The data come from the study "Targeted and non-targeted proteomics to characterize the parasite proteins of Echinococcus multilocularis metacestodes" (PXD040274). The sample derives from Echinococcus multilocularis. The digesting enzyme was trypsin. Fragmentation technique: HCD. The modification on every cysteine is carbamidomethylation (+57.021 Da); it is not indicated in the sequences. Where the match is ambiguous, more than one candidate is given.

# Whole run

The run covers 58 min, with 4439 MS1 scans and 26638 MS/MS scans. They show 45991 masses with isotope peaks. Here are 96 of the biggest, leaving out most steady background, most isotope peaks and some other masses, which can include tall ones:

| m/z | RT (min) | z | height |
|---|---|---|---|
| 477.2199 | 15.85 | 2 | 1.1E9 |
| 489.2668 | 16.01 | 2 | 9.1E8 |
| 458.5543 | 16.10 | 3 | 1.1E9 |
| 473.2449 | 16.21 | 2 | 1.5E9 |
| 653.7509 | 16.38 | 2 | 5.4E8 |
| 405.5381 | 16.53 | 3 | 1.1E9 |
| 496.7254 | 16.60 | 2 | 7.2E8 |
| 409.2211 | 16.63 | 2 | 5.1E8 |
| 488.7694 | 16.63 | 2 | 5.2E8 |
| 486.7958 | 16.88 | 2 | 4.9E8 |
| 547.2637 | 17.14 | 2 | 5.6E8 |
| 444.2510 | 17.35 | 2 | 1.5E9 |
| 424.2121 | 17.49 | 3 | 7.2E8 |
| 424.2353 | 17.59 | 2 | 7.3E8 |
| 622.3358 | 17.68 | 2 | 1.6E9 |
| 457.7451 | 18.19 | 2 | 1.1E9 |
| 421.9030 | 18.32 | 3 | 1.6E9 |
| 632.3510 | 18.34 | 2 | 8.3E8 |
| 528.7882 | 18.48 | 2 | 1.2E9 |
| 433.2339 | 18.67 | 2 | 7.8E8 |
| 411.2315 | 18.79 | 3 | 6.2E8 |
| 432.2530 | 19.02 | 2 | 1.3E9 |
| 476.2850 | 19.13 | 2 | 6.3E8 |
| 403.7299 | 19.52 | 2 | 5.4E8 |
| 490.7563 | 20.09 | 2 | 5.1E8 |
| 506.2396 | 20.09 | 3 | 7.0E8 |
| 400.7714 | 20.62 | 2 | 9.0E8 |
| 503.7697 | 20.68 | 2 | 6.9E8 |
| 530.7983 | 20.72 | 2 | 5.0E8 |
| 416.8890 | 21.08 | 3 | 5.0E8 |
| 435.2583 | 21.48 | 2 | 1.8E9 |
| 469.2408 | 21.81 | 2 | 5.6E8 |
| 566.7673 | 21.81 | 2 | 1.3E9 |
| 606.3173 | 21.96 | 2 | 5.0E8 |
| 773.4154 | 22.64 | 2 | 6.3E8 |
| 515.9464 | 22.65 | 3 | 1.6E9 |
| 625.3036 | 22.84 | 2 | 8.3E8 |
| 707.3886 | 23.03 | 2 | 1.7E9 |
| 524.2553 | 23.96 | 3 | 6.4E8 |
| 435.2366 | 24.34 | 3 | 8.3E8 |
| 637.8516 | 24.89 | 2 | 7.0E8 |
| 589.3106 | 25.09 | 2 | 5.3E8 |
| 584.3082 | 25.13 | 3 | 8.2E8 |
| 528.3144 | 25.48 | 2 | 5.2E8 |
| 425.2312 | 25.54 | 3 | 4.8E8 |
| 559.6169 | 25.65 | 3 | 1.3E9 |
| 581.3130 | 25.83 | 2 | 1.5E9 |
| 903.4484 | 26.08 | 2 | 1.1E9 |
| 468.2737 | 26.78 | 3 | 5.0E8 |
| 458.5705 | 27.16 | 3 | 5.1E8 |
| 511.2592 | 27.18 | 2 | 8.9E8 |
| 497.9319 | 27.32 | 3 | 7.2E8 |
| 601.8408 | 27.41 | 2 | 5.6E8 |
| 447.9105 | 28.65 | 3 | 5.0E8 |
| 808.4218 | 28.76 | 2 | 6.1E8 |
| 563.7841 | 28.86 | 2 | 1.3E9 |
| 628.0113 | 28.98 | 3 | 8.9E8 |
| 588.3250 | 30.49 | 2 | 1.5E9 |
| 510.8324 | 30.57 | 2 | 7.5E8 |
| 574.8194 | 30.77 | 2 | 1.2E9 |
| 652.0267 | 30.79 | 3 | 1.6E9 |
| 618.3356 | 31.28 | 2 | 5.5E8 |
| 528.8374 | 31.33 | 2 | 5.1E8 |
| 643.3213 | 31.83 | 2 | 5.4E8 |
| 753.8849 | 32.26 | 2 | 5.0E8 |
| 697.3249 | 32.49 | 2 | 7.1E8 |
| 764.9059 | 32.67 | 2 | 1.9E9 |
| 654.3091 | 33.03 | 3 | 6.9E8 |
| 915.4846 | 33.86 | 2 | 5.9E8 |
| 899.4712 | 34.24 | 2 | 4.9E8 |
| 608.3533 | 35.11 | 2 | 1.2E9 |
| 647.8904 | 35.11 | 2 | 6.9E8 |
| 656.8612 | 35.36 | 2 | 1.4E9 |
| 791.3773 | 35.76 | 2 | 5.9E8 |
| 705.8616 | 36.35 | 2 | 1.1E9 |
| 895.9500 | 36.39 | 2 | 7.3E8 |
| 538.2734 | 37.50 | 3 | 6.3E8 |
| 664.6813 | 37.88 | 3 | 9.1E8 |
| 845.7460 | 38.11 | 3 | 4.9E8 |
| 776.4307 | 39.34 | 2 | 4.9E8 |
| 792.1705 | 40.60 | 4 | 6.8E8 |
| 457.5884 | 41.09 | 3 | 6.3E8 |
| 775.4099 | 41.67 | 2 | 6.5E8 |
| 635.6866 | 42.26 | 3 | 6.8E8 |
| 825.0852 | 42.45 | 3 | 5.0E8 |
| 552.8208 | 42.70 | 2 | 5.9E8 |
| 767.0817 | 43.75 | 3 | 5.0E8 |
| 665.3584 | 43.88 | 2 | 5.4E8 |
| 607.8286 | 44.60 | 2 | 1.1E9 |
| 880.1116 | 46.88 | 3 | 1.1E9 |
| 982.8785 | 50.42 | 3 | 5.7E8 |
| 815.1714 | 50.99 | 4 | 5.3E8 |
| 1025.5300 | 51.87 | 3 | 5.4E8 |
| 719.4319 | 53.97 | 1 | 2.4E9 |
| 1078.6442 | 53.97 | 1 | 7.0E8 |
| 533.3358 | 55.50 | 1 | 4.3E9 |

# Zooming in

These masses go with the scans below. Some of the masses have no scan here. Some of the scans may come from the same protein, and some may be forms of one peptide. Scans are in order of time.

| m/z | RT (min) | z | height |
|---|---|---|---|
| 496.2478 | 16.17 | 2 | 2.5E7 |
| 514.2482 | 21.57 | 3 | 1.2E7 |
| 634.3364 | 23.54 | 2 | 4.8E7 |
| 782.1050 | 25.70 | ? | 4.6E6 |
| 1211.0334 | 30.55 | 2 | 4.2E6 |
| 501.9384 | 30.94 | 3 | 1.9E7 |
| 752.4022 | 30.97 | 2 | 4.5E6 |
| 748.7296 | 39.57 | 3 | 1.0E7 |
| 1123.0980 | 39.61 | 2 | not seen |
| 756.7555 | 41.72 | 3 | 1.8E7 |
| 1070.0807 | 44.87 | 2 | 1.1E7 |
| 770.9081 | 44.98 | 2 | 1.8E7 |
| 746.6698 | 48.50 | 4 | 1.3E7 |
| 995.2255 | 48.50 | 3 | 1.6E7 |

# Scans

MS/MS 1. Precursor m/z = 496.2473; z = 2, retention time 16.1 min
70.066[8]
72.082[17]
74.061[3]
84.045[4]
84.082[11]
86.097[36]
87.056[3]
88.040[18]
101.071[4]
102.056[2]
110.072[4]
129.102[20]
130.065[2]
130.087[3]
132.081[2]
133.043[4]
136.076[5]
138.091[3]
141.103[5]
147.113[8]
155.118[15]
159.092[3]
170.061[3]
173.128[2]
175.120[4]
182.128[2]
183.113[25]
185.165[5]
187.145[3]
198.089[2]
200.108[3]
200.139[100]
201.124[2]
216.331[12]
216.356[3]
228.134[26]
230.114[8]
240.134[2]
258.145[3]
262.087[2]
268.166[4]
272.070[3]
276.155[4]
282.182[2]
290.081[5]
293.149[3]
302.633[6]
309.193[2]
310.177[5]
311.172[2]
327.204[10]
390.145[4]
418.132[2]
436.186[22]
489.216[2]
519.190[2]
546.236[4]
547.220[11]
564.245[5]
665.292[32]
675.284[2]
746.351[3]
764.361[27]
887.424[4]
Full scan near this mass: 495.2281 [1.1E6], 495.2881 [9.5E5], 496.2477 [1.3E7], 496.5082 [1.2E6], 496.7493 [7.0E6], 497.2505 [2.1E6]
Putative peptide: NLVTQCEK [secure, 99%]
Protein: NAD(P)H-hydrate epimerase (abp, B9W5G7)
Annotated peaks: 147.113 y1, 276.155 y2, 436.186 y3, 564.245 y4, 665.292 y5, 764.361 y6, 228.134 b2, 327.204 b3, 129.102 y1-H2O, 130.087 y1-NH3, 258.145 y2-H2O, 546.236 y4-H2O, 547.220 y4-NH3, 746.351 y6-H2O, 309.193 b3-H2O, 310.177 b3-NH3, 87.056 a1, 200.139 a2, 173.128 VT-CO internal, 183.113 VT-H2O internal, 201.124 VT internal, 230.114 TQ internal, 262.087 CE-CO internal, 272.070 CE-H2O internal, 290.081 CE internal, 390.145 TQC internal, 489.216 VTQC internal, 519.190 TQCE internal, 72.082 V immonium, 74.061 T immonium, 84.045 E-H2O immonium, 84.082 K-NH3 immonium, 86.097 L/I immonium, 101.071 Q immonium, 102.056 E immonium, 133.043 C(cam) immonium

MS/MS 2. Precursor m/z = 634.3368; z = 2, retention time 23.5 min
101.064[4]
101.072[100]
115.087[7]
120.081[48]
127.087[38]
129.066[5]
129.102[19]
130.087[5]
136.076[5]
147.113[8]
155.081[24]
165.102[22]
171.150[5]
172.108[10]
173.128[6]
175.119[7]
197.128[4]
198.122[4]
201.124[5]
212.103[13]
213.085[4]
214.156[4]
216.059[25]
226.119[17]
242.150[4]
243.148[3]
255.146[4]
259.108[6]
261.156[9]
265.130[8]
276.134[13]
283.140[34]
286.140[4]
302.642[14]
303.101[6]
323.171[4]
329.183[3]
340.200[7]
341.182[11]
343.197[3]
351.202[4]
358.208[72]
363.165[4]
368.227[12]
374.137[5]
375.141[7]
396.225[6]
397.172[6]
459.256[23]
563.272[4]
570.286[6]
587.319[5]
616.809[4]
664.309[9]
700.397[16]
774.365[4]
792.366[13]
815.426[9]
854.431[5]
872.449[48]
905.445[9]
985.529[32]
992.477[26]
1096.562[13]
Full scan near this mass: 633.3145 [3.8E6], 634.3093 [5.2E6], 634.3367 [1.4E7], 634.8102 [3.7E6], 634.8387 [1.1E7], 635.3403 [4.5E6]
Putative peptide: GPQLGDLQTPNK [secure, 99%]
Protein: NAD(P)H-hydrate epimerase (abp, B9W5G7)
Annotated peaks: 147.113 y1, 261.156 y2, 358.208 y3, 459.256 y4, 587.319 y5, 700.397 y6, 815.426 y7, 872.449 y8, 985.529 y9, 155.081 b2, 283.140 b3, 396.225 b4, 129.102 y1-H2O, 130.087 y1-NH3, 340.200 y3-H2O, 341.182 y3-NH3, 570.286 y5-NH3, 854.431 y8-H2O, 1096.562 y10-NH3, 265.130 b3-H2O, 127.087 a2, 255.146 a3, 368.227 a4, 198.122 PQ-CO internal, 212.103 PN internal, 214.156 QL-CO internal, 226.119 PQ internal, 242.150 QL internal, 286.140 LGD internal, 343.197 LQT internal, 101.072 Q immonium

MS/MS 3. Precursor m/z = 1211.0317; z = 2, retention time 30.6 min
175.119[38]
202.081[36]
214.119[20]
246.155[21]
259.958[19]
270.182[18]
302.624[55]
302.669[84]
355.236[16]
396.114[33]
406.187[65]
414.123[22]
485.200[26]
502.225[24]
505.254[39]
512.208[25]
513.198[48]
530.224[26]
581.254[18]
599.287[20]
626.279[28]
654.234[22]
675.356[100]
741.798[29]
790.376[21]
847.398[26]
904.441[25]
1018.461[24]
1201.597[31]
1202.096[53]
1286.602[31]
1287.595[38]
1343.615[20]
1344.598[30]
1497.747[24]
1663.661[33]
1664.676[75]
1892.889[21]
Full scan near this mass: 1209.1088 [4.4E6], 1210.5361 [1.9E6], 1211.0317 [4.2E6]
Putative peptide: NSDGGVLICCGPGNNGGDGLVCAR picked at isotope +2 [probable, 95%]
Protein: NAD(P)H-hydrate epimerase (abp, B9W5G7)
Annotated peaks: 175.119 y1, 246.155 y2, 406.187 y3, 505.254 y4, 675.356 y6, 790.376 y7, 847.398 y8, 904.441 y9, 1018.461 y10, 1286.602 y13, 1343.615 y14, 1663.661 y16, 202.081 b2, 530.224 b6, 414.123 b5-NH3, 512.208 b6-H2O, 513.198 b6-NH3, 626.279 b7-NH3, 502.225 a6, 214.119 GGV internal, 270.182 GVL internal, 1287.595 y13 13C, 1664.676 y16 13C

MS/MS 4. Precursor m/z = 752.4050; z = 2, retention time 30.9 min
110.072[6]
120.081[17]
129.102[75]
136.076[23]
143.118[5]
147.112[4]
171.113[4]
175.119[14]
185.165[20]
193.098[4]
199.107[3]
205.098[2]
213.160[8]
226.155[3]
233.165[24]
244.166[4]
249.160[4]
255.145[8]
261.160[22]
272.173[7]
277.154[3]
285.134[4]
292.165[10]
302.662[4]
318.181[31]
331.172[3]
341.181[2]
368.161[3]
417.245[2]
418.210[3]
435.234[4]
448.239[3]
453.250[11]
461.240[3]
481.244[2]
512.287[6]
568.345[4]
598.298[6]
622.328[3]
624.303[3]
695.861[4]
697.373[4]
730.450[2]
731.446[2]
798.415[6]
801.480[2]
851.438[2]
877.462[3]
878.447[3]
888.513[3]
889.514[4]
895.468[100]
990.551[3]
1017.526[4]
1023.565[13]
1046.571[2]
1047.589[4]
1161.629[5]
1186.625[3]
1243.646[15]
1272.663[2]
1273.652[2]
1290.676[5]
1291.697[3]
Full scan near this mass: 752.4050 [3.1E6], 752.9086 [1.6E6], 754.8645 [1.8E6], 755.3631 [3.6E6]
Putative peptide: LFGYKPTVYYPR [secure, 99%]
Protein: NAD(P)H-hydrate epimerase (abp, B9W5G7)
Annotated peaks: 175.119 y1, 272.173 y2, 435.234 y3, 598.298 y4, 697.373 y5, 798.415 y6, 895.468 y7, 448.239 y7++, 1023.565 y8, 512.287 y8++, 1186.625 y9, 1243.646 y10, 622.328 y10++, 695.861 y11++, 261.160 b2, 318.181 b3, 481.244 b4, 255.145 y2-NH3, 418.210 y3-NH3, 877.462 y7-H2O, 878.447 y7-NH3, 233.165 a2, 453.250 a4, 171.113 PT-CO internal, 199.107 PT internal, 205.098 FG internal, 226.155 KP internal, 292.165 YK internal, 368.161 FGY internal, 461.240 PTVY internal, 624.303 PTVYY internal, 120.081 F immonium, 136.076 Y immonium

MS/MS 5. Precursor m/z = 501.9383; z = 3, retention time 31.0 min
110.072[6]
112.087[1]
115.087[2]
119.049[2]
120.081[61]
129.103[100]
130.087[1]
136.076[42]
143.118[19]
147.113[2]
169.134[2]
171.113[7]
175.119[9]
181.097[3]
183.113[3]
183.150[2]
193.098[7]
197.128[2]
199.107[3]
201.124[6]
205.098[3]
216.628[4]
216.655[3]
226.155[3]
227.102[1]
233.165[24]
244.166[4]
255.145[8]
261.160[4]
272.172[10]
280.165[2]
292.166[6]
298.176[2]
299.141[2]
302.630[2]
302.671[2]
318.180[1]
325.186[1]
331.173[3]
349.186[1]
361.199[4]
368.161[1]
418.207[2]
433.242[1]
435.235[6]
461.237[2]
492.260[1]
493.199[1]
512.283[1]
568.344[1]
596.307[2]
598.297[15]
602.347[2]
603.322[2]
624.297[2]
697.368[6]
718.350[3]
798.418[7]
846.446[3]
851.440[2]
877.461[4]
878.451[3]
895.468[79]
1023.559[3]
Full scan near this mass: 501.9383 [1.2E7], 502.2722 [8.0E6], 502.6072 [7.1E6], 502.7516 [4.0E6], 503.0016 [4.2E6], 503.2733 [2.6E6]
The same neutral mass as scan 4, in a different charge state and at about the same time. The peaks in common include scan 4's y2, y3, y4, y5, y6, y7, y8 and y8++.
Putative peptide: LFGYKPTVYYPR [secure, 99%]
Protein: NAD(P)H-hydrate epimerase (abp, B9W5G7)
Annotated peaks: 175.119 y1, 272.172 y2, 435.235 y3, 598.297 y4, 697.368 y5, 349.186 y5++, 798.418 y6, 895.468 y7, 1023.559 y8, 512.283 y8++, 261.160 b2, 318.180 b3, 255.145 y2-NH3, 418.207 y3-NH3, 877.461 y7-H2O, 878.451 y7-NH3, 233.165 a2, 171.113 PT-CO internal, 181.097 PT-H2O internal, 183.113 TV-H2O internal, 199.107 PT internal, 201.124 TV internal, 205.098 FG internal, 226.155 KP internal, 280.165 PTV-H2O internal, 292.166 YK internal, 298.176 PTV internal, 368.161 FGY internal, 461.237 PTVY internal, 112.087 R-NH3 immonium, 120.081 F immonium, 136.076 Y immonium

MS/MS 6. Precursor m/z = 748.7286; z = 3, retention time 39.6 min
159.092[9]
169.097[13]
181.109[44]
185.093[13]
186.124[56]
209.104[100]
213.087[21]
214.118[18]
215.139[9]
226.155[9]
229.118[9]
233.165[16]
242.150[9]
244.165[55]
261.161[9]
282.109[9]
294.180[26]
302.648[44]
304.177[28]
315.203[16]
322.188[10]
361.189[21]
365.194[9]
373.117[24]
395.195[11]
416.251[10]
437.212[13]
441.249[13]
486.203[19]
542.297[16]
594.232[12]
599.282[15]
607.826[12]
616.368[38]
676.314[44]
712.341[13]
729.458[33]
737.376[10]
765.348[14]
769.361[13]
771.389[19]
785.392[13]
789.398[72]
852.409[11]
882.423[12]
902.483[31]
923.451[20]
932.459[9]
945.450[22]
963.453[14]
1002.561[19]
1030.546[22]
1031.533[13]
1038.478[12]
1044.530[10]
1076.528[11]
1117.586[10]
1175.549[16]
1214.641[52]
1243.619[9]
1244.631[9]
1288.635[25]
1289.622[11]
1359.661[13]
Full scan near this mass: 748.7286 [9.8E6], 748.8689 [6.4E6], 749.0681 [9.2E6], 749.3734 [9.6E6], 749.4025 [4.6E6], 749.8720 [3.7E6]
Putative peptide: KTETTDLLQPDCLISLTAPK [secure, 99%]
Protein: NAD(P)H-hydrate epimerase (abp, B9W5G7)
Annotated peaks: 244.165 y2, 315.203 y3, 416.251 y4, 616.368 y6, 729.458 y7, 1002.561 y9, 1117.586 y10, 1214.641 y11, 607.826 y11++, 676.314 b6, 789.398 b7, 902.483 b8, 1030.546 b9, 226.155 y2-H2O, 771.389 b7-H2O, 373.117 PDC internal, 486.203 PDCL internal, 599.282 PDCLI internal

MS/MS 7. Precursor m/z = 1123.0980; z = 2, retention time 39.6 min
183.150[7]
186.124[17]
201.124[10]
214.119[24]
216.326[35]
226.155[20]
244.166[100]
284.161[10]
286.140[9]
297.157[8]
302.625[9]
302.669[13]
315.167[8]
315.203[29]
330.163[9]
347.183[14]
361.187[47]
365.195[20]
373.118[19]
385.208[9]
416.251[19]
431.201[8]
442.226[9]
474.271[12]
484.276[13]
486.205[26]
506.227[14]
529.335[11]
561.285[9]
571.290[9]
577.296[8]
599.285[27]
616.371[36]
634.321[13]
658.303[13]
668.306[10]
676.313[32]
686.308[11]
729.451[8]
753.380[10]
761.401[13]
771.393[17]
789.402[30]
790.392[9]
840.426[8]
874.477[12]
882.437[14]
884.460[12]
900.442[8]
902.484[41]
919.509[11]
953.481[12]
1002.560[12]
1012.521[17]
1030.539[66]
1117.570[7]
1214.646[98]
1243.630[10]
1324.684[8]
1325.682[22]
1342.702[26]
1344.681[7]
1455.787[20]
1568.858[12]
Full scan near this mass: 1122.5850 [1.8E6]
Putative peptide: KTETTDLLQPDCLISLTAPK picked at isotope +1 [secure, 99%]
Protein: NAD(P)H-hydrate epimerase (abp, B9W5G7)
Annotated peaks: 244.166 y2, 315.203 y3, 416.251 y4, 529.335 y5, 616.371 y6, 729.451 y7, 1002.560 y9, 1214.646 y11, 1342.702 y12, 1455.787 y13, 1568.858 y14, 561.285 b5, 676.313 b6, 789.402 b7, 902.484 b8, 1030.539 b9, 226.155 y2-H2O, 1324.684 y12-H2O, 1325.682 y12-NH3, 442.226 b4-H2O, 658.303 b6-H2O, 771.393 b7-H2O, 1012.521 b9-H2O, 761.401 a7, 201.124 IS internal, 330.163 TDL internal, 373.118 PDC internal, 486.205 PDCL internal, 599.285 PDCLI internal

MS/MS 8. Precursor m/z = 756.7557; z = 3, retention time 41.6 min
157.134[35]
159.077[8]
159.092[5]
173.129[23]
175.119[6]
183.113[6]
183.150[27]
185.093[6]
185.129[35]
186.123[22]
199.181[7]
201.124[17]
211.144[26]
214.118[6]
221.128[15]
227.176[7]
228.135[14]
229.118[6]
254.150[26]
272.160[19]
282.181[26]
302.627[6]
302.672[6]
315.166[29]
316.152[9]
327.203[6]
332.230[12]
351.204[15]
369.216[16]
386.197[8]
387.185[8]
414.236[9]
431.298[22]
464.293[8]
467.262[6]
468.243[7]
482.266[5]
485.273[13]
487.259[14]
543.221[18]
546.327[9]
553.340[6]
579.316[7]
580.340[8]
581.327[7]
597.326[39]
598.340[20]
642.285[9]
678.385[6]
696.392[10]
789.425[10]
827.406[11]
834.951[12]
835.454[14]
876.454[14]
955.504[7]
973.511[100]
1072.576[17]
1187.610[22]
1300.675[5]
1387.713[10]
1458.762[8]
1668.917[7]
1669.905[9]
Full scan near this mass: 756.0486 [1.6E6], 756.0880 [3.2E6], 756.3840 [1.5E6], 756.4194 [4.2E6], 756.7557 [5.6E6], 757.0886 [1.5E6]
Putative peptide: IASLNVPLASIDVPSGWDVGKK picked at isotope +2 [secure, 98%]
Protein: NAD(P)H-hydrate epimerase (abp, B9W5G7)
Annotated peaks: 332.230 y3, 431.298 y4, 546.327 y5, 789.425 y7, 876.454 y8, 973.511 y9, 487.259 y9++, 1072.576 y10, 1187.610 y11, 1300.675 y12, 1387.713 y13, 1458.762 y14, 1668.917 y16, 834.951 y16++, 185.129 b2, 272.160 b3, 955.504 y9-H2O, 254.150 b3-H2O, 482.266 b5-NH3, 580.340 b6-H2O, 581.327 b6-NH3, 678.385 b7-NH3, 157.134 a2, 159.077 AS internal, 173.129 SL-CO internal, 183.113 SL-H2O internal, 183.150 PL-CO internal, 185.093 PS internal, 186.123 GK internal, 201.124 SL internal, 211.144 PL internal, 214.118 NV internal, 228.135 LN internal, 229.118 ID internal, 282.181 PLA internal, 315.166 SLN internal, 316.152 SID internal, 327.203 LNV internal, 369.216 PLAS internal, 387.185 ASID internal, 414.236 SLNV internal, 543.221 PSGWD internal, 597.326 PLASID internal, 642.285 PSGWDV internal, 159.092 W immonium, 835.454 y16++ 13C

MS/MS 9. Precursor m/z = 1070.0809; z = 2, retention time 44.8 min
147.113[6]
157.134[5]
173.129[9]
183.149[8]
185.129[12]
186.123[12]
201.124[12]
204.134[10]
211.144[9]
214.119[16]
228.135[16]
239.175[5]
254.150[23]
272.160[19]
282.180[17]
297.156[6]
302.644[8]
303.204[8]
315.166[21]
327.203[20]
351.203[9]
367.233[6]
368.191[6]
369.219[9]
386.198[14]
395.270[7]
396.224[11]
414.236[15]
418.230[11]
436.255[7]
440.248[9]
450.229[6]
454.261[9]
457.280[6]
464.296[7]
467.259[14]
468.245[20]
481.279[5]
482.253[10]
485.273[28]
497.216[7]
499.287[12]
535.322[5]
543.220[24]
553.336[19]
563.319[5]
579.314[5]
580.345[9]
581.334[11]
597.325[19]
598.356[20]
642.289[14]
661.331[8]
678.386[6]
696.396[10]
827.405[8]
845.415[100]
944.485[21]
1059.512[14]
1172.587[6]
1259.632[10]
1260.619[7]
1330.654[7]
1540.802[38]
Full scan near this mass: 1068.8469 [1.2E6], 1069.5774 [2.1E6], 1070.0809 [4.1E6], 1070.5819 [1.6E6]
Putative peptide: IASLNVPLASIDVPSGWDVGK picked at isotope +1 [secure, 99%]
Protein: NAD(P)H-hydrate epimerase (abp, B9W5G7)
Annotated peaks: 147.113 y1, 204.134 y2, 303.204 y3, 418.230 y4, 661.331 y6, 845.415 y8, 944.485 y9, 1059.512 y10, 1172.587 y11, 1259.632 y12, 1330.654 y13, 1540.802 y15, 185.129 b2, 272.160 b3, 499.287 b5, 598.356 b6, 186.123 y2-H2O, 827.405 y8-H2O, 254.150 b3-H2O, 367.233 b4-H2O, 481.279 b5-H2O, 580.345 b6-H2O, 581.334 b6-NH3, 678.386 b7-NH3, 157.134 a2, 173.129 SL-CO internal, 183.149 PL-CO internal, 201.124 SL internal, 211.144 PL internal, 214.119 NV internal, 228.135 LN internal, 282.180 PLA internal, 297.156 SLN-H2O internal, 315.166 SLN internal, 327.203 LNV internal, 414.236 SLNV internal, 543.220 PSGWD internal, 597.325 PLASID internal, 642.289 PSGWDV internal

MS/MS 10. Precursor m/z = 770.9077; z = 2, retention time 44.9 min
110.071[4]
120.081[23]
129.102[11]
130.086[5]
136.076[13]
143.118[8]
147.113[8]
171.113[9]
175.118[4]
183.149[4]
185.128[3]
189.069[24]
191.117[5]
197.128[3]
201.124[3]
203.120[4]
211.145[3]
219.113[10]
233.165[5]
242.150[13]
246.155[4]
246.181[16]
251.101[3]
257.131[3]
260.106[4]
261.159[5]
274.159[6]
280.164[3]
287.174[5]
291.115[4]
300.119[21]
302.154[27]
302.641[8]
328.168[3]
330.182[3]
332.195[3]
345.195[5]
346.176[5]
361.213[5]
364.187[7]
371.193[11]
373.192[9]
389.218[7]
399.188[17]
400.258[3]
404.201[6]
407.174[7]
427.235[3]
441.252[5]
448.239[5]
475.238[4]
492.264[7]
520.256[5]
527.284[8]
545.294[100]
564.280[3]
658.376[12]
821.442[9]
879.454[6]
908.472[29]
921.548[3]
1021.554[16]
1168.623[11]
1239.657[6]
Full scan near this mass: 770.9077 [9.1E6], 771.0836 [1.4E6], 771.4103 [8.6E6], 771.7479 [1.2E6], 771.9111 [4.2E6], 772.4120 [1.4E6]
Putative peptide: MGIAFLSYIPSDVK [secure, 99%]
Protein: NAD(P)H-hydrate epimerase (abp, B9W5G7)
Annotated peaks: 147.113 y1, 246.181 y2, 361.213 y3, 448.239 y4, 545.294 y5, 658.376 y6, 821.442 y7, 908.472 y8, 1021.554 y9, 1168.623 y10, 1239.657 y11, 189.069 b2, 302.154 b3, 373.192 b4, 520.256 b5, 129.102 y1-H2O, 130.086 y1-NH3, 527.284 y5-H2O, 274.159 a3, 345.195 a4, 492.264 a5, 143.118 GI-CO internal, 171.113 GI internal, 183.149 IP-CO internal, 185.128 IA internal, 191.117 AF-CO internal, 201.124 LS internal, 211.145 IP internal, 219.113 AF internal, 233.165 FL-CO internal, 242.150 GIA internal, 251.101 SY internal, 261.159 FL internal, 300.119 PSD internal, 332.195 IAF internal, 346.176 LSY-H2O internal, 364.187 LSY internal, 389.218 GIAF internal, 399.188 PSDV internal, 120.081 F immonium, 136.076 Y immonium

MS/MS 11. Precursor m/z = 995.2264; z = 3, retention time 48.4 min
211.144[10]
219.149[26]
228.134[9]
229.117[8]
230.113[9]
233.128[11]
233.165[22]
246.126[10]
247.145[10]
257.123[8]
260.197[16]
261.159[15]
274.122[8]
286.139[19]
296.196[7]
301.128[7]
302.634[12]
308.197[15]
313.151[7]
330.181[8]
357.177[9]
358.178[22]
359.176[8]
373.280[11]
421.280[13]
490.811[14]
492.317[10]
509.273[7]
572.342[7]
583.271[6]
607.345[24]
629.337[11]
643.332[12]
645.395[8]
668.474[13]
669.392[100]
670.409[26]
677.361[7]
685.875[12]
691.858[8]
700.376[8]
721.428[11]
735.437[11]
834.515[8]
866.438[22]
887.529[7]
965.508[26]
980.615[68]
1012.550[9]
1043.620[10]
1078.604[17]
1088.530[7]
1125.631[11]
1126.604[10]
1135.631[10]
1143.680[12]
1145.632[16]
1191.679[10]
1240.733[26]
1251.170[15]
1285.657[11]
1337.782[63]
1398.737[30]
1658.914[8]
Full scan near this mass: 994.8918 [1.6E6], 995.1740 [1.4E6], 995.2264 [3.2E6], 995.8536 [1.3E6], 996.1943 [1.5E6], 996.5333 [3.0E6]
Putative peptide: FVPPLLADKYNLCLPPYPGASPVVLLK picked at isotope +2 [probable, 85%]
Protein: NAD(P)H-hydrate epimerase (abp, B9W5G7)
Annotated peaks: 260.197 y2, 373.280 y3, 668.474 y6, 980.615 y10, 490.811 y10++, 1143.680 y11, 572.342 y11++, 1240.733 y12, 1337.782 y13, 669.392 y13++, 247.145 b2, 219.149 a2, 296.196 PVV internal, 308.197 PPL internal, 313.151 PGAS internal, 358.178 PPY internal, 421.280 PPLL internal, 492.317 PPLLA internal, 509.273 PGASPV internal, 607.345 PPLLAD internal

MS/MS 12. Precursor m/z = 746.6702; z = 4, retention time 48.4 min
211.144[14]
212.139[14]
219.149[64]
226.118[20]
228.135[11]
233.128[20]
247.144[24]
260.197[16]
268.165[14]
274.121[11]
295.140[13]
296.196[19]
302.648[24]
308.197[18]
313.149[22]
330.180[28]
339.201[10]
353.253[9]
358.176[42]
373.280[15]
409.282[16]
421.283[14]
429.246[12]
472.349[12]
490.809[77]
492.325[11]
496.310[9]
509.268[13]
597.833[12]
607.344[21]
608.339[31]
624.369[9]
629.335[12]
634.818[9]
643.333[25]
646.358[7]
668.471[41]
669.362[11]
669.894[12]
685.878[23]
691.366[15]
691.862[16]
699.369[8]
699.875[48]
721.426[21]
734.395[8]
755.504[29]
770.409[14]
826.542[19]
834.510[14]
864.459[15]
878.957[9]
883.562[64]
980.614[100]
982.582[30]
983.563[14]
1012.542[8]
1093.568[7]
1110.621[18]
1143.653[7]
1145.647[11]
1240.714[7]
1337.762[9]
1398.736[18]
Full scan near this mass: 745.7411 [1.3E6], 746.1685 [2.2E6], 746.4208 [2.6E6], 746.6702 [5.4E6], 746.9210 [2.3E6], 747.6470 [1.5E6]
Putative peptide: FVPPLLADKYNLCLPPYPGASPVVLLK picked at isotope +2 [favoured, 80%] or FVPPLLADKYN[Deamidated]LCLPPYPGASPVVLLK picked at isotope +1 [outside chance, 10%]
The 1 Da shift has two readings: isotope or deamidation.
Protein: NAD(P)H-hydrate epimerase (abp, B9W5G7)
Annotated peaks, taking the likeliest candidate: 260.197 y2, 373.280 y3, 472.349 y4, 668.471 y6, 755.504 y7, 826.542 y8, 883.562 y9, 980.614 y10, 490.809 y10++, 247.144 b2, 219.149 a2, 226.118 PGA internal, 296.196 PVV internal, 308.197 PPL internal, 313.149 PGAS internal, 358.176 PPY internal, 409.282 PVVL internal, 421.283 PPLL internal, 509.268 PGASPV internal, 607.344 PPLLAD internal

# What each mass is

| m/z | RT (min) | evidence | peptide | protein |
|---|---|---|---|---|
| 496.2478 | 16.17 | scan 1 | NLVTQCEK | abp |
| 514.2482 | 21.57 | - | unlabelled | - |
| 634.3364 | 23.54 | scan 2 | GPQLGDLQTPNK | abp |
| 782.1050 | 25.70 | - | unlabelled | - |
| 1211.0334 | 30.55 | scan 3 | NSDGGVLICCGPGNNGGDGLVCAR picked at isotope +2 | abp |
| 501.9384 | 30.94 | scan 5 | LFGYKPTVYYPR | abp |
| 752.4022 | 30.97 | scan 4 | LFGYKPTVYYPR | abp |
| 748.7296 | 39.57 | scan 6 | KTETTDLLQPDCLISLTAPK | abp |
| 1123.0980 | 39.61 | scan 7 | KTETTDLLQPDCLISLTAPK picked at isotope +1 | abp |
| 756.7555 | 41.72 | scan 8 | IASLNVPLASIDVPSGWDVGKK picked at isotope +2 | abp |
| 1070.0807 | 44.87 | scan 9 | IASLNVPLASIDVPSGWDVGK picked at isotope +1 | abp |
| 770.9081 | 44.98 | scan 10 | MGIAFLSYIPSDVK | abp |
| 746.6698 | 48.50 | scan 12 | FVPPLLADKYNLCLPPYPGASPVVLLK picked at isotope +2 (uncertain) | abp |
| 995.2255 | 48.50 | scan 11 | FVPPLLADKYNLCLPPYPGASPVVLLK picked at isotope +2 | abp |

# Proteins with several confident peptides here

- Scans 1, 2, 3, 4, 5, 6, 7, 8, 9, 10, 11 and 12: 9 peptides of NAD(P)H-hydrate epimerase (abp, B9W5G7). These scans cover residues 77-100, 104-115, 124-145, 178-218 and 235-273 of its 273 residues.